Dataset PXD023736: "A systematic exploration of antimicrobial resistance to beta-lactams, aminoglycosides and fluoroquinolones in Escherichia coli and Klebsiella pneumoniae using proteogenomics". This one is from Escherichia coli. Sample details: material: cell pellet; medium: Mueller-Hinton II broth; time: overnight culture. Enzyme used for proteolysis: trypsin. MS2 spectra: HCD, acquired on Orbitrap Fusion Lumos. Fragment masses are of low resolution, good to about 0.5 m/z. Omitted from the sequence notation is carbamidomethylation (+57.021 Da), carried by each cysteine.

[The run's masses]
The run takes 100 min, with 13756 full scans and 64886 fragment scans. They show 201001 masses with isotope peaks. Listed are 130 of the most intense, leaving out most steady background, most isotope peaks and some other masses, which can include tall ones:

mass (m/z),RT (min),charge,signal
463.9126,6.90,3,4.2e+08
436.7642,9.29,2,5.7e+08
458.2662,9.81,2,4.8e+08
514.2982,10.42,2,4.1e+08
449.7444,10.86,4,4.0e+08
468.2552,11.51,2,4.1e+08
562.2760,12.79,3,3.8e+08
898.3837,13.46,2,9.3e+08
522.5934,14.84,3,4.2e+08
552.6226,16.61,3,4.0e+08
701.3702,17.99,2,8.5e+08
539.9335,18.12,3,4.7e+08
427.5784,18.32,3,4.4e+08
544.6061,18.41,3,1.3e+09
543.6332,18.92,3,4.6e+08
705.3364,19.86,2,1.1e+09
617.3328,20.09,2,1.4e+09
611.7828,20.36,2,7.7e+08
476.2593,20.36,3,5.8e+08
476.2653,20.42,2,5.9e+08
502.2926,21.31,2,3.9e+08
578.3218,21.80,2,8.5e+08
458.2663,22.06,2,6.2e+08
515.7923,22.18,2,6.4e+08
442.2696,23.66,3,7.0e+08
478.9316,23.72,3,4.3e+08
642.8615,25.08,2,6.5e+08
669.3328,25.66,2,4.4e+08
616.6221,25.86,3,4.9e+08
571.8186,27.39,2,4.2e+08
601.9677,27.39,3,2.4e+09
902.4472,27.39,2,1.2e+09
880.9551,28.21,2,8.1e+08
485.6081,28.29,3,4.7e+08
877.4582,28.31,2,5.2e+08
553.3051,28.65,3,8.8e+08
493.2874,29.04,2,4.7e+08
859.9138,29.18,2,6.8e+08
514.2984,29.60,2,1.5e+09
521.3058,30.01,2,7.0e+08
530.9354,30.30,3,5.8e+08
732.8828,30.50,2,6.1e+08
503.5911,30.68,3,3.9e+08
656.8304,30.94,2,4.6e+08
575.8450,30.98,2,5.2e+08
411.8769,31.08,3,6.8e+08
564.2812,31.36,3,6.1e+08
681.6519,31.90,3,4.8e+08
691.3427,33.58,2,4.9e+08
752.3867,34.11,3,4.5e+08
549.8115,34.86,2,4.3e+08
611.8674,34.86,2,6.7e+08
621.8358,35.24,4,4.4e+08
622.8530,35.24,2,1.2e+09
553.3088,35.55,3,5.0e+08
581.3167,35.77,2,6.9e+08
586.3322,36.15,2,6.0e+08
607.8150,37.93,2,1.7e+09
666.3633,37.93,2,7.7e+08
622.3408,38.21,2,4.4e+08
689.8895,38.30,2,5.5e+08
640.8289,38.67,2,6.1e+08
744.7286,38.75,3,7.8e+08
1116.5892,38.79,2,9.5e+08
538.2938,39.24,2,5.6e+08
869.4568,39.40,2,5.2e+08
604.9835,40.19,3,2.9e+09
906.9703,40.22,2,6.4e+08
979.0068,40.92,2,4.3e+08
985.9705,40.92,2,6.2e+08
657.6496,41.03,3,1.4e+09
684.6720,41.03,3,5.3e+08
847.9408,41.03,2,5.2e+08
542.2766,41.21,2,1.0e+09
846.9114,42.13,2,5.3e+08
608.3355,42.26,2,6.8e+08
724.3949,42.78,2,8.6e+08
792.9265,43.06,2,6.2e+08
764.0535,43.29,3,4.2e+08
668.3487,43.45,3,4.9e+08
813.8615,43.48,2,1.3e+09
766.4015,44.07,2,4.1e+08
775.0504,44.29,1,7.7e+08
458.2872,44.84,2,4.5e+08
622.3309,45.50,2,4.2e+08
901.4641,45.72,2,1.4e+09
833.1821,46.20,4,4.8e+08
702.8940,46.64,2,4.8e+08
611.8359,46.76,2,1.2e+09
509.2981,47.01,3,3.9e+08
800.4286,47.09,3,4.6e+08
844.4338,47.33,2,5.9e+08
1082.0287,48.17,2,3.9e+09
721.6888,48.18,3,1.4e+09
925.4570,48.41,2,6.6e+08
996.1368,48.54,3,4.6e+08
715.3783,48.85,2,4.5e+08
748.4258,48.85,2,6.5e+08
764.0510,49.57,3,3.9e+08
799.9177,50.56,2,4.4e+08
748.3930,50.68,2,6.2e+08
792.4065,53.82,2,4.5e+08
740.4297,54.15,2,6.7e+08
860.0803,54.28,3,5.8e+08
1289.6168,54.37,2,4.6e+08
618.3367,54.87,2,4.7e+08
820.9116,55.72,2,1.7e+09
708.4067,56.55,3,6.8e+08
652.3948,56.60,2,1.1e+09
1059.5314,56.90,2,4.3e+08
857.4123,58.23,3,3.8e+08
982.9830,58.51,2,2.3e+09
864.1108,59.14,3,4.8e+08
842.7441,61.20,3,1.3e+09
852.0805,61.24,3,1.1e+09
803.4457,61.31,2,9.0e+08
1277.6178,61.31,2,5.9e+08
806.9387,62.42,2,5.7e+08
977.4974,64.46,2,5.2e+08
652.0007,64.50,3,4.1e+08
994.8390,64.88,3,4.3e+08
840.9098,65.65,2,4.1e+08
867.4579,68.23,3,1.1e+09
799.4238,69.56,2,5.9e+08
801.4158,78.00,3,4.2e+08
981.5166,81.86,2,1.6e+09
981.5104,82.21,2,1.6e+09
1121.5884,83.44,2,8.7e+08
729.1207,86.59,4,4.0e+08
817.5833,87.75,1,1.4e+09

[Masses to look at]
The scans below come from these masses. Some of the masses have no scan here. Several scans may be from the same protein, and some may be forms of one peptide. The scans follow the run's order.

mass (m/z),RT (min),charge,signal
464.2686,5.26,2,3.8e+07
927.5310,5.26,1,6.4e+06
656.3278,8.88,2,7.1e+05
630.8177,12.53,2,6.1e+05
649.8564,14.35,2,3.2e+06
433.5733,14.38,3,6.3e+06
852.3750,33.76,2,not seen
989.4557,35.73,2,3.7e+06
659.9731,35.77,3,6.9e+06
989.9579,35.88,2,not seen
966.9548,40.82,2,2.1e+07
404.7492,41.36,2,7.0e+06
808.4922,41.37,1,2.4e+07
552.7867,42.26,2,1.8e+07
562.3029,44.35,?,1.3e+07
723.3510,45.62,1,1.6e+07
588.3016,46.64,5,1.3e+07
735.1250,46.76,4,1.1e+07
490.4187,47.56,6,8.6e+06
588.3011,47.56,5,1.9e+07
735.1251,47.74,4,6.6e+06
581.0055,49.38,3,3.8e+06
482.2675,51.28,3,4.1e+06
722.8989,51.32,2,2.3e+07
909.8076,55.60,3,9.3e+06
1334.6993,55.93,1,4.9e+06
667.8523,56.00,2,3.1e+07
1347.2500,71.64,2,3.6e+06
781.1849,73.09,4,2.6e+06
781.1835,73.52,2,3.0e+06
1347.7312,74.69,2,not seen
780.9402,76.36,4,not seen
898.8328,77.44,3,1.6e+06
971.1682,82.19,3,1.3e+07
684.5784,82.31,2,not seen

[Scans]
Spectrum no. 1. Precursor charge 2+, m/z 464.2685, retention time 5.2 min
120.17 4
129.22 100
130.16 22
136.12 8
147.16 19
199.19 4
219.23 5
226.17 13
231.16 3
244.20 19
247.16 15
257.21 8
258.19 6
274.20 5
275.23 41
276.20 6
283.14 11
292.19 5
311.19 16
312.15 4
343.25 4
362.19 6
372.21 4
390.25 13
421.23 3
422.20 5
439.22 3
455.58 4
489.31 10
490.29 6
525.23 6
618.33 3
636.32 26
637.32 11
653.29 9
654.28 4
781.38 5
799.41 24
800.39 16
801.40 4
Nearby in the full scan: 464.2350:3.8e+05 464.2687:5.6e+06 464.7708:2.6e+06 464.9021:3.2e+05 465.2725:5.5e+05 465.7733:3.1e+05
Peak annotations: {"imm F": 120.17, "y1-H2O or y2-H2O++": 129.22, "imm Y": 136.12, "y1": 147.16, "y2-H2O": 257.21, "b2-H2O": 274.20, "y2": 275.23, "b2": 292.19, "y3-H2O": 372.21, "y3": 390.25, "b3-H2O": 421.23, "b3-NH3": 422.20, "b3": 439.22, "y4": 489.31, "y5-H2O": 618.33, "y5 or b5-NH3": 636.32, "b5": 653.29, "b5 13C": 654.28, "y6": 799.41}
Match: KYFVDKK
Posterior probability: 99%

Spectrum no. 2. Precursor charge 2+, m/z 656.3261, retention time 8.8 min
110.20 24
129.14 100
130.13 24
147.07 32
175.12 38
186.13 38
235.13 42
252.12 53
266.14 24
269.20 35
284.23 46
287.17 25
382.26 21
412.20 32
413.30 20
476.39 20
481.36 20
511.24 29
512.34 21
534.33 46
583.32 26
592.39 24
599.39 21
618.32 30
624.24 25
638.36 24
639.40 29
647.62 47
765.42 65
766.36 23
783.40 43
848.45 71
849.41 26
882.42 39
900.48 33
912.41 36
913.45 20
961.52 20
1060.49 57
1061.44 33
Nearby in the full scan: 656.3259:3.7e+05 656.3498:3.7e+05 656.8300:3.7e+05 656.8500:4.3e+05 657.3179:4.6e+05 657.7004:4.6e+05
Peak annotations: {"b2": 129.14, "y1": 175.12, "b3": 186.13, "b4-H2O": 269.20, "b4": 287.17, "b5-H2O": 382.26, "y10-H2O++": 583.32, "y10++": 592.39, "y5": 618.32, "prec-H2O++": 647.62, "y6": 765.42, "y6 13C": 766.36, "y7": 912.41, "y7 13C": 913.45}
Match: AGGTIM[+15.9949]FSNNKR
Posterior probability: 99%

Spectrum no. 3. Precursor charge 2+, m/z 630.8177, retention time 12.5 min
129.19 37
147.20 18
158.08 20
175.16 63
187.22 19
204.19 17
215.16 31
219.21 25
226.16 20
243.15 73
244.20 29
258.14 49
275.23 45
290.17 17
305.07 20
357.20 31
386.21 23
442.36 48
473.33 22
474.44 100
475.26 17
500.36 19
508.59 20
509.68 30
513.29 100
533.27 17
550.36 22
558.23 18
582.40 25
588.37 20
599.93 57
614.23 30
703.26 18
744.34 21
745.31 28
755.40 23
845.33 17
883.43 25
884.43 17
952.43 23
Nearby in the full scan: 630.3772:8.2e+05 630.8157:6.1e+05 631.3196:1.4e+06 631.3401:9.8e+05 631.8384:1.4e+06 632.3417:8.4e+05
Peak annotations: {"y1-NH3": 158.08, "y1": 175.16, "a2": 215.16, "b2": 243.15, "y4": 473.33, "y8++": 474.44, "y9++": 509.68, "b5": 558.23, "y5": 588.37, "y6": 703.26, "b8": 845.33}
Match: IEAPM[+15.9949]DDGLKR
Posterior probability: 99%

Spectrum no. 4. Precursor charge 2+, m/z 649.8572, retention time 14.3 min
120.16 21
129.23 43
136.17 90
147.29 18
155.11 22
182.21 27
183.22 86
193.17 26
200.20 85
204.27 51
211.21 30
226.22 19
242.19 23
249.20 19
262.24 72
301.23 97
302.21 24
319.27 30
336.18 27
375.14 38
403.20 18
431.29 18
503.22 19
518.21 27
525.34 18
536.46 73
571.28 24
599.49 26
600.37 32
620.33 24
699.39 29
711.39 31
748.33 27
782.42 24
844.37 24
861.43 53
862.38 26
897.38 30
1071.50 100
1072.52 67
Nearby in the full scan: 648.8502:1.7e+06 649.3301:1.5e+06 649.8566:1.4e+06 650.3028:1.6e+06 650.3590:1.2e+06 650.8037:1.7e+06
Peak annotations: {"a2": 200.20, "b2-NH3": 211.21, "y2": 262.24, "y6++": 375.14, "y7++": 431.29, "y9++": 536.46, "y5": 620.33, "y6": 748.33, "y7-NH3": 844.37, "y7": 861.43, "y7 13C": 862.38, "y9": 1071.50, "y9 13C": 1072.52}
Match: QVPILQKDDSR
Posterior probability: 99%

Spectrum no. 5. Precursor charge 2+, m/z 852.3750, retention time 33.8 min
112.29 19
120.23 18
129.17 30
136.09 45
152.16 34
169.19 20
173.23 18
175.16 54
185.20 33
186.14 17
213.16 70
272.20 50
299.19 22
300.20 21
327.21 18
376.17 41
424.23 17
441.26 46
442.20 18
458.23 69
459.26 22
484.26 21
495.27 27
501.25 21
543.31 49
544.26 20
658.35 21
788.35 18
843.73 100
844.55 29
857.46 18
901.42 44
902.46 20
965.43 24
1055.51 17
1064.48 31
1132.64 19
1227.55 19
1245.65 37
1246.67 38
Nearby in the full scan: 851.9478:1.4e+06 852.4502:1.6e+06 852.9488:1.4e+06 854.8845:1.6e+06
Peak annotations: {"imm Y": 136.09, "a2": 173.23, "y1": 175.16, "y2": 272.20, "y5": 543.31, "y5 13C": 544.26, "y6": 658.35, "y7-NH3": 788.35, "prec-H2O++": 843.73, "y8": 965.43}
Match: ISPDYYCM[+15.9949]DGTIPR
Posterior probability: 90%

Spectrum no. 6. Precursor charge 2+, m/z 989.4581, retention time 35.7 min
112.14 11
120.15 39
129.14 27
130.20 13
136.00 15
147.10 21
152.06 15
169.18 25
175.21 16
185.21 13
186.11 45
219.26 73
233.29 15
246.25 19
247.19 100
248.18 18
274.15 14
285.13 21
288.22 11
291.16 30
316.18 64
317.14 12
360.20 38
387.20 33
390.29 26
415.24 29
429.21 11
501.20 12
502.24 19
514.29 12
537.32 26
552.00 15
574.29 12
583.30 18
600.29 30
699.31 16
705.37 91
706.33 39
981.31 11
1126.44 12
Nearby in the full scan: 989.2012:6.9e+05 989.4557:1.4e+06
Peak annotations: {"imm F": 120.15, "y1-H2O": 129.14, "y1": 147.10, "a2": 219.26, "y2": 246.25, "b2": 247.19, "y3 or b3": 360.20, "y5": 574.29}
Match: VFIAEDLGCHM[+15.9949]DDVNVK
Posterior probability: 90%

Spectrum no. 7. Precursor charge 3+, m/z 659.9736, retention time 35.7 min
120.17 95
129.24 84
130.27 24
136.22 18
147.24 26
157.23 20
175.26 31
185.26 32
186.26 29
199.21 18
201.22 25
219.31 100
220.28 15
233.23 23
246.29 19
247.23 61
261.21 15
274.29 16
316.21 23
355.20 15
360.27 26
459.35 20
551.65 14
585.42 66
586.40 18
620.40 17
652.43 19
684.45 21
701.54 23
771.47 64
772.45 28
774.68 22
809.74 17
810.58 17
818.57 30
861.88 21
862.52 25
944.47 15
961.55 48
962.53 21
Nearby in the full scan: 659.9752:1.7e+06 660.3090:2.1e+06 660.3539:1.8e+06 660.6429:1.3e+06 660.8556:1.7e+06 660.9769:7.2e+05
Same neutral mass as scan 6, in a different charge state and at about the same time. Recurring here: scan 6's b2, y1 and y2.
Peak annotations: {"imm F": 120.17, "y1-H2O": 129.24, "y1": 147.24, "a2": 219.31, "y2": 246.29, "b2": 247.23, "y3 or b3": 360.27, "y4": 459.35, "y11++": 652.43, "y13++": 774.68, "y14++ or b14++": 809.74}
Match: VFIAEDLGCHM[+15.9949]DDVNVK
Posterior probability: 99%

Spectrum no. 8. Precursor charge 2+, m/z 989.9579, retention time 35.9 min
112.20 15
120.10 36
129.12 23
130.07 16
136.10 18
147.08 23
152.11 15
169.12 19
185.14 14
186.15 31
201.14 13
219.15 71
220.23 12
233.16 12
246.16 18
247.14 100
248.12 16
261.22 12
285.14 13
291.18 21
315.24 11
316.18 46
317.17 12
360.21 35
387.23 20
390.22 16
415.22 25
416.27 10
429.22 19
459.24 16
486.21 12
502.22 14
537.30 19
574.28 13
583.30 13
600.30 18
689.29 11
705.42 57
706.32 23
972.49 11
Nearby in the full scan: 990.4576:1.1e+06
Peak annotations: {"imm F": 120.10, "y1-H2O": 129.12, "y1": 147.08, "a2": 219.15, "y2": 246.16, "b2": 247.14, "y3 or b3": 360.21, "y4": 459.24, "y5": 574.28, "y6": 689.29}
Match: VFIAEDLGCHM[+15.9949]DDVNVK via the M+1 peak
Posterior probability: 90%

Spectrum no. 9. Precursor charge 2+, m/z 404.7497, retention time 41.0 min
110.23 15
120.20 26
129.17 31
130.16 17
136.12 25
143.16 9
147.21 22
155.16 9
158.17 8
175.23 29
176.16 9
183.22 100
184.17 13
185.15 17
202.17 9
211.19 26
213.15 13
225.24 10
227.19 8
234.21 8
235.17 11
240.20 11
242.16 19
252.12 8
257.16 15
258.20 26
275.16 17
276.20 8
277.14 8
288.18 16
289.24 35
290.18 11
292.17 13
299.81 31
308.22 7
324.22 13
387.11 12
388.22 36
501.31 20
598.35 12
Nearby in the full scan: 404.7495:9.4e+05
Peak annotations: {"y1-H2O": 129.17, "y1": 147.21, "a2": 183.22, "b2": 211.19, "y2-H2O": 257.16, "y2": 275.16, "y5++": 299.81, "b3": 308.22, "y3": 388.22, "y4": 501.31, "y5": 598.35}
Match: [-17.0265]-QVPILQK
Posterior probability: 99%

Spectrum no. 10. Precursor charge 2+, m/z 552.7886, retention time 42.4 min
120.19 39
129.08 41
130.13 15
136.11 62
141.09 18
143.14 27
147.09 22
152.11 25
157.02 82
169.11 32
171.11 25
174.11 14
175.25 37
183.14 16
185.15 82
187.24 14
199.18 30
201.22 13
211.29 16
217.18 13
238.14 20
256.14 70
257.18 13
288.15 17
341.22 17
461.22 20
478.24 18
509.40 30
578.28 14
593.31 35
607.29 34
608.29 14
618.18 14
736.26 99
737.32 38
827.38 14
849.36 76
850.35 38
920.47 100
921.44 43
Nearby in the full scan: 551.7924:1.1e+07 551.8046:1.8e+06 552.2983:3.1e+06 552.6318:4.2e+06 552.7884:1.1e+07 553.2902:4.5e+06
Peak annotations: {"a2 or y1-H2O": 157.02, "y1": 175.25, "b2": 185.15, "b3-H2O": 238.14, "b3": 256.14, "y2": 288.15, "a4": 341.22, "y3-NH3 or y7++": 461.22, "y3": 478.24, "y8++": 509.40, "y4": 607.29, "y4 13C": 608.29, "y5": 736.26, "y5 13C": 737.32, "y6": 849.36, "y6 13C": 850.35, "y7": 920.47, "y7 13C": 921.44}
Match: SPAIEEW[+3.9949]LR
Posterior probability: 90%

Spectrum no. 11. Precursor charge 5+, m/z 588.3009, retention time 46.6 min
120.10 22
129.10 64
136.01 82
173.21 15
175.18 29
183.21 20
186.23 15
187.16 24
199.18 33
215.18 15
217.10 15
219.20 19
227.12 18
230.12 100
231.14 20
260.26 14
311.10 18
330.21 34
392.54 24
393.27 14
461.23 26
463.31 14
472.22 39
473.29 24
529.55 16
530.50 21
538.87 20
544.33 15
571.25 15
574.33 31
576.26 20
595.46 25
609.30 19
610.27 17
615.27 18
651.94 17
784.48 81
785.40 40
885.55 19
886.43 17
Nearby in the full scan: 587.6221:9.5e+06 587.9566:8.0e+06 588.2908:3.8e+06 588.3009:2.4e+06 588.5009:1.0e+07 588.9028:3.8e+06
Peak annotations: {"imm Y": 136.01, "y1": 175.18, "b2": 311.10, "y4": 461.23, "y5": 574.33, "y7": 784.48, "y7 13C": 785.40}
Match: YM[+15.9949]PESM[+15.9949]DIVHYVDKLDGKPLLTGKR
Posterior probability: 90%

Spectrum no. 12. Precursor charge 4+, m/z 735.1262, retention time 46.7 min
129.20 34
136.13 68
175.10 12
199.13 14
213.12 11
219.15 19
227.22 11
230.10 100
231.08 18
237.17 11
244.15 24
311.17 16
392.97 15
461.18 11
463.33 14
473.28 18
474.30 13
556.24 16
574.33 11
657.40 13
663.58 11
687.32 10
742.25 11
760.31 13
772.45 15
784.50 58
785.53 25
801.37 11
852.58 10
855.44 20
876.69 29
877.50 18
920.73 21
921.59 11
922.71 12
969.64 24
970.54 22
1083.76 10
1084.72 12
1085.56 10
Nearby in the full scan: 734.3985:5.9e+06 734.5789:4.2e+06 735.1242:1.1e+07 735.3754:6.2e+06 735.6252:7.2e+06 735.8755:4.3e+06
The same neutral mass as scan 11, in a different charge state and at about the same time. The peaks in common include scan 11's b2, y1, y4, y5 and y7.
Peak annotations: {"imm Y": 136.13, "y1": 175.10, "b2": 311.17, "y7++": 392.97, "y4": 461.18, "y5": 574.33, "y12++": 663.58, "y6": 687.32, "y20+++": 772.45, "y7": 784.50, "y7 13C": 785.53, "y21+++": 801.37, "y23+++": 876.69, "y16++": 920.73, "y9": 969.64, "y10": 1084.72, "y10 13C": 1085.56}
Match: YM[+15.9949]PESM[+15.9949]DIVHYVDKLDGKPLLTGKR
Posterior probability: 99%

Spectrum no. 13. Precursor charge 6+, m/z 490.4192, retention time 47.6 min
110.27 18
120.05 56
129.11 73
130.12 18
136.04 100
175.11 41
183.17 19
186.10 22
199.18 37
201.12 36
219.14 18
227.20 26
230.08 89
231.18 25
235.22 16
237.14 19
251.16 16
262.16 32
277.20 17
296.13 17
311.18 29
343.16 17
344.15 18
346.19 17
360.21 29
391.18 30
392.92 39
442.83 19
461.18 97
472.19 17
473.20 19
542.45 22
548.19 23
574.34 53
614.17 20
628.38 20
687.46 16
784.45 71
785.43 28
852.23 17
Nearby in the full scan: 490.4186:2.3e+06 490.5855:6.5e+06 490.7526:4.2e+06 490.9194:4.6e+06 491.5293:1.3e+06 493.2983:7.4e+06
Same neutral mass as scan 11, in a different charge state. The peaks in common include that scan's b2, y1, y4, y5 and y7.
Peak annotations: {"imm Y": 136.04, "y1": 175.11, "b2": 311.18, "y3-NH3": 343.16, "y3": 360.21, "y7++": 392.92, "y12+++": 442.83, "y4": 461.18, "y5": 574.34, "y16+++": 614.17, "y6": 687.46, "y7": 784.45, "y7 13C": 785.43, "y15++": 852.23}
Match: YM[+15.9949]PESM[+15.9949]DIVHYVDKLDGKPLLTGKR
Posterior probability: 90%

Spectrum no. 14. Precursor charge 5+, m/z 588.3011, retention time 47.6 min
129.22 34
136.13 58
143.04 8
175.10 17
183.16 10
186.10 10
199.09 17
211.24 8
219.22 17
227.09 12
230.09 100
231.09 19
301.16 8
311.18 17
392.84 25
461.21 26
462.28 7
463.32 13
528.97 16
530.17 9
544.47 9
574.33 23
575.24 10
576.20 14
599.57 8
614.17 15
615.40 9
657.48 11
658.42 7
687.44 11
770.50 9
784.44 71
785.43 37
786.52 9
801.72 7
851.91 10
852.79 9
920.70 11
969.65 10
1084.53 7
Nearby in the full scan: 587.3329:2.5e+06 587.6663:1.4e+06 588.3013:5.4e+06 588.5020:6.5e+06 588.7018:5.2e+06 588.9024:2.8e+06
Same precursor as scan 11. Recurring here: scan 11's b2, y1, y4, y5 and y7.
Peak annotations: {"imm Y": 136.13, "y1": 175.10, "b2": 311.18, "y7++": 392.84, "y4": 461.21, "y4 13C": 462.28, "y5": 574.33, "y5 13C": 575.24, "y11++": 599.57, "y16+++": 614.17, "y6": 687.44, "y14++": 770.50, "y7": 784.44, "y7 13C": 785.43, "y15++": 851.91, "y16++": 920.70, "y9": 969.65}
Match: YM[+15.9949]PESM[+15.9949]DIVHYVDKLDGKPLLTGKR
Posterior probability: 99%

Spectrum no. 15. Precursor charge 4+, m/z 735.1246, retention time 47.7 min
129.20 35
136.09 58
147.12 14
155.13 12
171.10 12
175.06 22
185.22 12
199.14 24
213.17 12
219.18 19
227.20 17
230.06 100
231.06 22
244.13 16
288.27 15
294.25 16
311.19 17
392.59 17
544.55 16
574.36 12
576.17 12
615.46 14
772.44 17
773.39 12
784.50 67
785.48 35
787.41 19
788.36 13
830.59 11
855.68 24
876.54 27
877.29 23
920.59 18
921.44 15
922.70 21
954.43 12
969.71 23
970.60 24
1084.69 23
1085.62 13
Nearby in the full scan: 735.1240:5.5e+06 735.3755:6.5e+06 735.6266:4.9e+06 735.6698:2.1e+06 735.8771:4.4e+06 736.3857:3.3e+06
Same neutral mass as scan 14, in a different charge state and at about the same time. Shared peaks include scan 14's b2, y1, y5, y7, y9 and y16++.
Peak annotations: {"imm Y": 136.09, "y1": 175.06, "b2": 311.19, "y5": 574.36, "y20+++": 772.44, "y7": 784.50, "y7 13C": 785.48, "y16++": 920.59, "y9": 969.71, "y10": 1084.69, "y10 13C": 1085.62}
Match: YM[+15.9949]PESM[+15.9949]DIVHYVDKLDGKPLLTGKR
Posterior probability: 90%

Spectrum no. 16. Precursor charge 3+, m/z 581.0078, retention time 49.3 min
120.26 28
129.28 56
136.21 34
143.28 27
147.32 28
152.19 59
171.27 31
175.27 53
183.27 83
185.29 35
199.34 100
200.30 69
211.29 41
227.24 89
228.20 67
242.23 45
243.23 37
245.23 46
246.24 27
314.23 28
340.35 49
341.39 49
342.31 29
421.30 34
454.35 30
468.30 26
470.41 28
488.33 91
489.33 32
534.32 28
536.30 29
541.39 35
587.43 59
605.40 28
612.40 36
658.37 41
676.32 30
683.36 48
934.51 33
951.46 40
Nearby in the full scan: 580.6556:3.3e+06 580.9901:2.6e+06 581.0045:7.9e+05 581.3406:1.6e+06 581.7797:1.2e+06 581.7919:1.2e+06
Peak annotations: {"b2": 129.28, "y1": 175.27, "y3++": 211.29, "b3": 242.23, "y3": 421.30, "y4": 534.32, "y5-H2O": 587.43, "y5": 605.40, "y6-H2O": 658.37, "y6": 676.32}
Match: AGIAPIKETLAAAIVM[+15.9949]R
Posterior probability: 90%

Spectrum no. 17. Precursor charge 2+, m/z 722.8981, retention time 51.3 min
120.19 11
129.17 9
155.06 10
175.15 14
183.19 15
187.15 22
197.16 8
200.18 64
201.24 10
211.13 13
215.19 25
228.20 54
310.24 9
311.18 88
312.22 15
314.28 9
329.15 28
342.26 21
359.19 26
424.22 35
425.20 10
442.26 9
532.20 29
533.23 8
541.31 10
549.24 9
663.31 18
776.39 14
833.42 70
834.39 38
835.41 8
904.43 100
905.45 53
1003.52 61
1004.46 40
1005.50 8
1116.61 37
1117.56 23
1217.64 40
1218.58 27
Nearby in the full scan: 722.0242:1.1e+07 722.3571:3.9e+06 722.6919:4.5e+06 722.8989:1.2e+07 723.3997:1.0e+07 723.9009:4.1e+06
Peak annotations: {"y1": 175.15, "a2": 200.18, "b2-NH3": 211.13, "b2": 228.20, "b3-H2O": 311.18, "b3": 329.15, "y3-NH3": 342.26, "y3": 359.19, "b4-H2O": 424.22, "b4": 442.26, "y4-NH3": 532.20, "y4-NH3 13C": 533.23, "b5": 541.31, "y4": 549.24, "y5": 663.31, "y6": 776.39, "y7": 833.42, "y7 13C": 834.39, "y8": 904.43, "y8 13C": 905.45, "y9": 1003.52, "y9 13C": 1004.46, "y10": 1116.61, "y10 13C": 1117.56, "y11": 1217.64, "y11 13C": 1218.58}
Match: NLTLVAGINW[+3.9949]PSR
Posterior probability: 90%

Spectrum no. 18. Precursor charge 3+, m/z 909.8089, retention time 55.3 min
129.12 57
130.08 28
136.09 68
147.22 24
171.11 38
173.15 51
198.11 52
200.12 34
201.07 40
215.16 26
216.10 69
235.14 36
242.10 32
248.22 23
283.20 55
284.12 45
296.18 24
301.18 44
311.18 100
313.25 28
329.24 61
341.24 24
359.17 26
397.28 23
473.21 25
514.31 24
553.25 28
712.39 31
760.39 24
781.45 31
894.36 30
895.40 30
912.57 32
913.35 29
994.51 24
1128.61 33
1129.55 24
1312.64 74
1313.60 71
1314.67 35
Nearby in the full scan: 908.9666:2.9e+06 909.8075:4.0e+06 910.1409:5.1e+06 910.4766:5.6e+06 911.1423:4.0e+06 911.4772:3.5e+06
Peak annotations: {"y1-H2O": 129.12, "y1": 147.22, "b2": 200.12, "y2-H2O": 242.10, "b3-NH3": 296.18, "b3": 313.25, "b9++": 514.31, "b14++": 760.39, "b10": 1128.61, "b10 13C": 1129.55}
Match: KALPFIDNKTTM[+15.9949]AADSSSTVMELLK
Posterior probability: 30%

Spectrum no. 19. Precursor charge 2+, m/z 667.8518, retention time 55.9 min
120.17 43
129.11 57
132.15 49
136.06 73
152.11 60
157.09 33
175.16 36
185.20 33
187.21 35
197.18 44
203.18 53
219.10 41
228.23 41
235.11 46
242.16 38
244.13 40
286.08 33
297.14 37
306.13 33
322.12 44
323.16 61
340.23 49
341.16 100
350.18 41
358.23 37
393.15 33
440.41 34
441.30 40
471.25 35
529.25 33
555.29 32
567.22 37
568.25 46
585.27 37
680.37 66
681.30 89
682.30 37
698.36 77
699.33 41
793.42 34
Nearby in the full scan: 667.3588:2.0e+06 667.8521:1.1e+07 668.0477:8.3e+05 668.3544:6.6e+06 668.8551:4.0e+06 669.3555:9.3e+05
Peak annotations: {"y1": 132.15, "y2": 203.18, "b3-NH3": 341.16, "y3": 350.18, "b3": 358.23, "b4": 471.25, "b5-NH3": 568.25, "b5": 585.27, "b6": 698.36, "b6 13C": 699.33}
Match: QTQINLLSSM[+15.9949]AI
Posterior probability: 99%

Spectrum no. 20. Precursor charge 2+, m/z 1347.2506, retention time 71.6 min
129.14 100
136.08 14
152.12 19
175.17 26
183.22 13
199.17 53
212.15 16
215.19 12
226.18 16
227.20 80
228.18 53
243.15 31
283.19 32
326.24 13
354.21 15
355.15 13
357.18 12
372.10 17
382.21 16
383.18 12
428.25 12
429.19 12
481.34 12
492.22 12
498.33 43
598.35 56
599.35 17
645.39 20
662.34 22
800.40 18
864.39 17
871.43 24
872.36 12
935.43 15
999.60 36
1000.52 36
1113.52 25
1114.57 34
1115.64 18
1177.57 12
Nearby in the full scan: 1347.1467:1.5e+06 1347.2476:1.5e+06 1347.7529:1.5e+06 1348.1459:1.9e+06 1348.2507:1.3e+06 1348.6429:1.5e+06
Peak annotations: {"y1": 175.17, "a2": 199.17, "b2": 227.20, "b3": 326.24, "y4-NH3": 481.34, "y4": 498.33, "y5": 645.39, "y8": 999.60, "y9": 1114.57, "y9 13C": 1115.64}
Match: LIVKPNAVNGELSEDDIQLFPLLR
Posterior probability: 90%

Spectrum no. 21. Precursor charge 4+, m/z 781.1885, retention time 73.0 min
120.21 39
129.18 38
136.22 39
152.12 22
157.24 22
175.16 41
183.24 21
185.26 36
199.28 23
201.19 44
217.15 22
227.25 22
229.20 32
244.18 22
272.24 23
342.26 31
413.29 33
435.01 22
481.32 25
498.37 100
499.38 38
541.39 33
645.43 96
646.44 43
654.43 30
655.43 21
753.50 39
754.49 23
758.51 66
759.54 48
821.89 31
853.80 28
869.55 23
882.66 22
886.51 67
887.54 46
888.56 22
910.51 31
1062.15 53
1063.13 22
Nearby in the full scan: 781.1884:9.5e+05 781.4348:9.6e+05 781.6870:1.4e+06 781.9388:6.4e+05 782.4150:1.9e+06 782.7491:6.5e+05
Compared with scan 20, this peptide measures about 428.24 Da heavier. The peaks in common include that scan's y1, y4 and y5.
Peak annotations: {"imm F": 120.21, "y1": 175.16, "b2": 185.26, "y3++": 201.19, "a3": 272.24, "y4-NH3": 481.32, "y4": 498.37, "y4 13C": 499.38, "b5": 541.39, "y5": 645.43, "y5 13C": 646.44, "b6": 654.43, "b7": 753.50, "b7 13C": 754.49, "y6": 758.51, "y7-NH3": 869.55, "b17++": 882.66, "y7": 886.51, "y7 13C": 887.54, "b20++": 1062.15}
Match: ALDKLIVKPNAVN[+0.9840]GELSEDDIQLFPLLR
Posterior probability: 60%
Alternative assignments: ALDKLIVKPNAVNGELSEDDIQLFPLLR via the M+1 peak, 15%; ALDKLIVKPN[+0.9840]AVNGELSEDDIQLFPLLR, 10%

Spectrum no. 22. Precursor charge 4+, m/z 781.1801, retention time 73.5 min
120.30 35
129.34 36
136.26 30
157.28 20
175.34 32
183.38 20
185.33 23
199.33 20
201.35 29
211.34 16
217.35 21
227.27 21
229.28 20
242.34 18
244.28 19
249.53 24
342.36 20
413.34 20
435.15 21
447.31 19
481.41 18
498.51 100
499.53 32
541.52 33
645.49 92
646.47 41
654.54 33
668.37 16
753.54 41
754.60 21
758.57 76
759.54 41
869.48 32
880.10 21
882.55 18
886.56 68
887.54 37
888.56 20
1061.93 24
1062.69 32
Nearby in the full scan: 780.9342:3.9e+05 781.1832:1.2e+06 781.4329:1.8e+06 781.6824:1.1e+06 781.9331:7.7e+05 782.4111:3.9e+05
Compared with scan 20, the neutral mass is about 428.20 Da heavier. The peaks in common include that scan's y1, y4 and y5.
Peak annotations: {"imm F": 120.30, "a2 or y1-H2O": 157.28, "y1": 175.34, "b2": 185.33, "y3++": 201.35, "y4-NH3": 481.41, "y4": 498.51, "y4 13C": 499.53, "b5": 541.52, "y5": 645.49, "y5 13C": 646.47, "b6": 654.54, "b7": 753.54, "b7 13C": 754.60, "y6": 758.57, "y6 13C": 759.54, "b17++": 882.55, "y7": 886.56, "y7 13C": 887.54, "b20++": 1061.93}
Match: ALDKLIVKPNAVN[+0.9840]GELSEDDIQLFPLLR
Posterior probability: 75%
Alternative assignments: ALDKLIVKPN[+0.9840]AVNGELSEDDIQLFPLLR, 15%
The peaks do not settle the modification site.

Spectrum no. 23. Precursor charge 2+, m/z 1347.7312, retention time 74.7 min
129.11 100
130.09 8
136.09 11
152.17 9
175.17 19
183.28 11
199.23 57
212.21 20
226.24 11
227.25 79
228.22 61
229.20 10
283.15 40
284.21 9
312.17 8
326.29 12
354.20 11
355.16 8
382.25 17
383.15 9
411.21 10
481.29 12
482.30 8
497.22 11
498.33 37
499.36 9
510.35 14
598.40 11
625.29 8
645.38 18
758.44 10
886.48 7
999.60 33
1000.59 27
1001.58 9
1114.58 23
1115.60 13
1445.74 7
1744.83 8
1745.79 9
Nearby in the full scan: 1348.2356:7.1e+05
Relative to scan 20, the neutral mass is about 0.96 Da heavier. Recurring here: scan 20's b2, b3, y1, y4, y5, y8 and y9.
Peak annotations: {"y1": 175.17, "a2": 199.23, "b2": 227.25, "b3": 326.29, "y4-NH3": 481.29, "y4": 498.33, "y4 13C": 499.36, "b12++": 625.29, "y5": 645.38, "y6": 758.44, "y7": 886.48, "y8": 999.60, "y9": 1114.58, "y9 13C": 1115.60, "y12": 1445.74, "y15": 1744.83, "y15 13C": 1745.79}
Match: LIVKPNAVN[+0.9840]GELSEDDIQLFPLLR
Posterior probability: 60%
Alternative assignments: LIVKPN[+0.9840]AVNGELSEDDIQLFPLLR, 15%
The peaks do not settle the modification site.

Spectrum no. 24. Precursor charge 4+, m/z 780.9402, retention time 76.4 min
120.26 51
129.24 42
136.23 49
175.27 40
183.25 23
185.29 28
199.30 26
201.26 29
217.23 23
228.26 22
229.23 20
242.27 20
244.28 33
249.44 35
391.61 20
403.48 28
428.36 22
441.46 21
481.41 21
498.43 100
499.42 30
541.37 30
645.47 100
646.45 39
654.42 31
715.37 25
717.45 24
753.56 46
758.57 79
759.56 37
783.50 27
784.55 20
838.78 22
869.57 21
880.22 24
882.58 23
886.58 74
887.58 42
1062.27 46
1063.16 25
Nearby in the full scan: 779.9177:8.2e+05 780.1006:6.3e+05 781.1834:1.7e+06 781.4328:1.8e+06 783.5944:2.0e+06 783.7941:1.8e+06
Against scan 20, the neutral mass is about 427.25 Da heavier. The peaks in common include that scan's y1, y4 and y5. Moved by the same mass: scan 20's b2 to 654.42 (b6 here), b3 to 753.56 (b7 here).
Peak annotations: {"imm F": 120.26, "y1": 175.27, "b2": 185.29, "y3++": 201.26, "b4": 428.36, "b8++": 441.46, "y4-NH3": 481.41, "y4": 498.43, "y4 13C": 499.42, "b5": 541.37, "y5": 645.47, "y5 13C": 646.45, "b6": 654.42, "b14++": 717.45, "b7": 753.56, "y6": 758.57, "y6 13C": 759.56, "b16++": 838.78, "y7-NH3": 869.57, "y7": 886.58, "y7 13C": 887.58}
Match: ALDKLIVKPNAVNGELSEDDIQLFPLLR
Posterior probability: 99%

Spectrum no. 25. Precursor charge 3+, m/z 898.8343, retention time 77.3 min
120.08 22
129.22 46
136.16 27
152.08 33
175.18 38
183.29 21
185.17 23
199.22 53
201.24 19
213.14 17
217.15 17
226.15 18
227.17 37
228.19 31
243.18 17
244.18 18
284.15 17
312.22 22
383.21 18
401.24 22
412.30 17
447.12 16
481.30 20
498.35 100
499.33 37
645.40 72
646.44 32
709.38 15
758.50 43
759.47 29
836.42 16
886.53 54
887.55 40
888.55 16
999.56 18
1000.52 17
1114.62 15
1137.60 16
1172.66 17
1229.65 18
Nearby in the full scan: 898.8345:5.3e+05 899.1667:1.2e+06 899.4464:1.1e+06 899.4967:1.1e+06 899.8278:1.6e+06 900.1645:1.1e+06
Peak annotations: {"imm F": 120.08, "y1": 175.18, "a2": 199.22, "y3++": 201.24, "b2": 227.17, "y3-H2O": 383.21, "y3": 401.24, "y4-NH3": 481.30, "y4": 498.35, "y4 13C": 499.33, "y5": 645.40, "y5 13C": 646.44, "y6": 758.50, "y7": 886.53, "y7 13C": 887.55, "y8": 999.56, "y9": 1114.62, "y10": 1229.65}
Match: LIVKPNAVNGELSEDDIQLFPLLR via the M+1 peak
Posterior probability: 55%
Alternative assignments: LIVKPNAVN[+0.9840]GELSEDDIQLFPLLR, 15%; LIVKPN[+0.9840]AVNGELSEDDIQLFPLLR, 15%

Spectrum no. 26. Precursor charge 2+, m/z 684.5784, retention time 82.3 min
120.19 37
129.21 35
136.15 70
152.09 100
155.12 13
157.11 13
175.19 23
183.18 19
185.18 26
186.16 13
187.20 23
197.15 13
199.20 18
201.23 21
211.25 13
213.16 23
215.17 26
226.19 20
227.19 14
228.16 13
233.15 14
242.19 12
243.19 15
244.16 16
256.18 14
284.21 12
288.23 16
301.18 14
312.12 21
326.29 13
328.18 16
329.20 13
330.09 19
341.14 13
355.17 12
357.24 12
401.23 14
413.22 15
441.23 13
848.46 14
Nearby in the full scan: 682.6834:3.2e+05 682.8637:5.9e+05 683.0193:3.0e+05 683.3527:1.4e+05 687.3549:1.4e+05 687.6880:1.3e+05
Peak annotations: none made
Match: unidentified

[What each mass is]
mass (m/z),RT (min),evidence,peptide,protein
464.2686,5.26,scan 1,KYFVDKK,grxB
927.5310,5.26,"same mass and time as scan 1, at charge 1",KYFVDKK,grxB
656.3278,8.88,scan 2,AGGTIM[+15.9949]FSNNKR,rlmL
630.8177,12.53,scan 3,IEAPM[+15.9949]DDGLKR,rluC
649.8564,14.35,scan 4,QVPILQKDDSR,grxB
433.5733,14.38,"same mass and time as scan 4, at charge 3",QVPILQKDDSR,grxB
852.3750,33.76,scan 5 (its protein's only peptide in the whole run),ISPDYYCM[+15.9949]DGTIPR,glcD (rests on one peptide)
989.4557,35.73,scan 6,VFIAEDLGCHM[+15.9949]DDVNVK,ispF
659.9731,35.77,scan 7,VFIAEDLGCHM[+15.9949]DDVNVK,ispF
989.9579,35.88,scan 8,VFIAEDLGCHM[+15.9949]DDVNVK via the M+1 peak,ispF
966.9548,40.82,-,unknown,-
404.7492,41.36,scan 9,[-17.0265]-QVPILQK,grxB
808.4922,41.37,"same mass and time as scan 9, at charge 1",[-17.0265]-QVPILQK,grxB
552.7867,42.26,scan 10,SPAIEEW[+3.9949]LR,grxB
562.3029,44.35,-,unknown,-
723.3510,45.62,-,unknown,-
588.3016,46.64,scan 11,YM[+15.9949]PESM[+15.9949]DIVHYVDKLDGKPLLTGKR,grxB
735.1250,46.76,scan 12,YM[+15.9949]PESM[+15.9949]DIVHYVDKLDGKPLLTGKR,grxB
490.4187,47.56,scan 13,YM[+15.9949]PESM[+15.9949]DIVHYVDKLDGKPLLTGKR,grxB
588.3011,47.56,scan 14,YM[+15.9949]PESM[+15.9949]DIVHYVDKLDGKPLLTGKR,grxB
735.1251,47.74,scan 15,YM[+15.9949]PESM[+15.9949]DIVHYVDKLDGKPLLTGKR,grxB
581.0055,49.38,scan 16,AGIAPIKETLAAAIVM[+15.9949]R,rlmL
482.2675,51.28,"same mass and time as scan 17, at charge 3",NLTLVAGINW[+3.9949]PSR,grxB
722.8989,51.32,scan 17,NLTLVAGINW[+3.9949]PSR,grxB
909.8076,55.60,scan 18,KALPFIDNKTTM[+15.9949]AADSSSTVMELLK (only a guess),-
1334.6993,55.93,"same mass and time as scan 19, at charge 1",QTQINLLSSM[+15.9949]AI,grxB
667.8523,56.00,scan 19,QTQINLLSSM[+15.9949]AI,grxB
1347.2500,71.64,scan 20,LIVKPNAVNGELSEDDIQLFPLLR,grxB
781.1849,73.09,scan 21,ALDKLIVKPNAVN[+0.9840]GELSEDDIQLFPLLR (modification uncertain),grxB
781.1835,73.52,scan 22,ALDKLIVKPNAVN[+0.9840]GELSEDDIQLFPLLR (site uncertain),grxB
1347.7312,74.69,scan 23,LIVKPNAVN[+0.9840]GELSEDDIQLFPLLR (uncertain),"grxB, if the peptide is right"
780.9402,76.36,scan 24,ALDKLIVKPNAVNGELSEDDIQLFPLLR,grxB
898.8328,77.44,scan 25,LIVKPNAVNGELSEDDIQLFPLLR via the M+1 peak (modification uncertain),grxB
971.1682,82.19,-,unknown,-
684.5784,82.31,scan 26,unknown,-

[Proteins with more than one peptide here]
- Scans 1, 4, 9, 10, 11, 12, 13, 14, 15, 17, 19, 20, 21, 22, 24 and 25: 9 peptides of Glutaredoxin 2 (grxB, P0AC61). These scans cover residues 47-91, 120-126, 153-193 and 204-215 of its 215 residues. Scan 23 may belong here too.
- Scans 2 and 16: 2 peptides of Ribosomal RNA large subunit methyltransferase K/L (rlmL, Q8XDB2). These scans cover residues 168-184 and 648-659 of its 702 residues.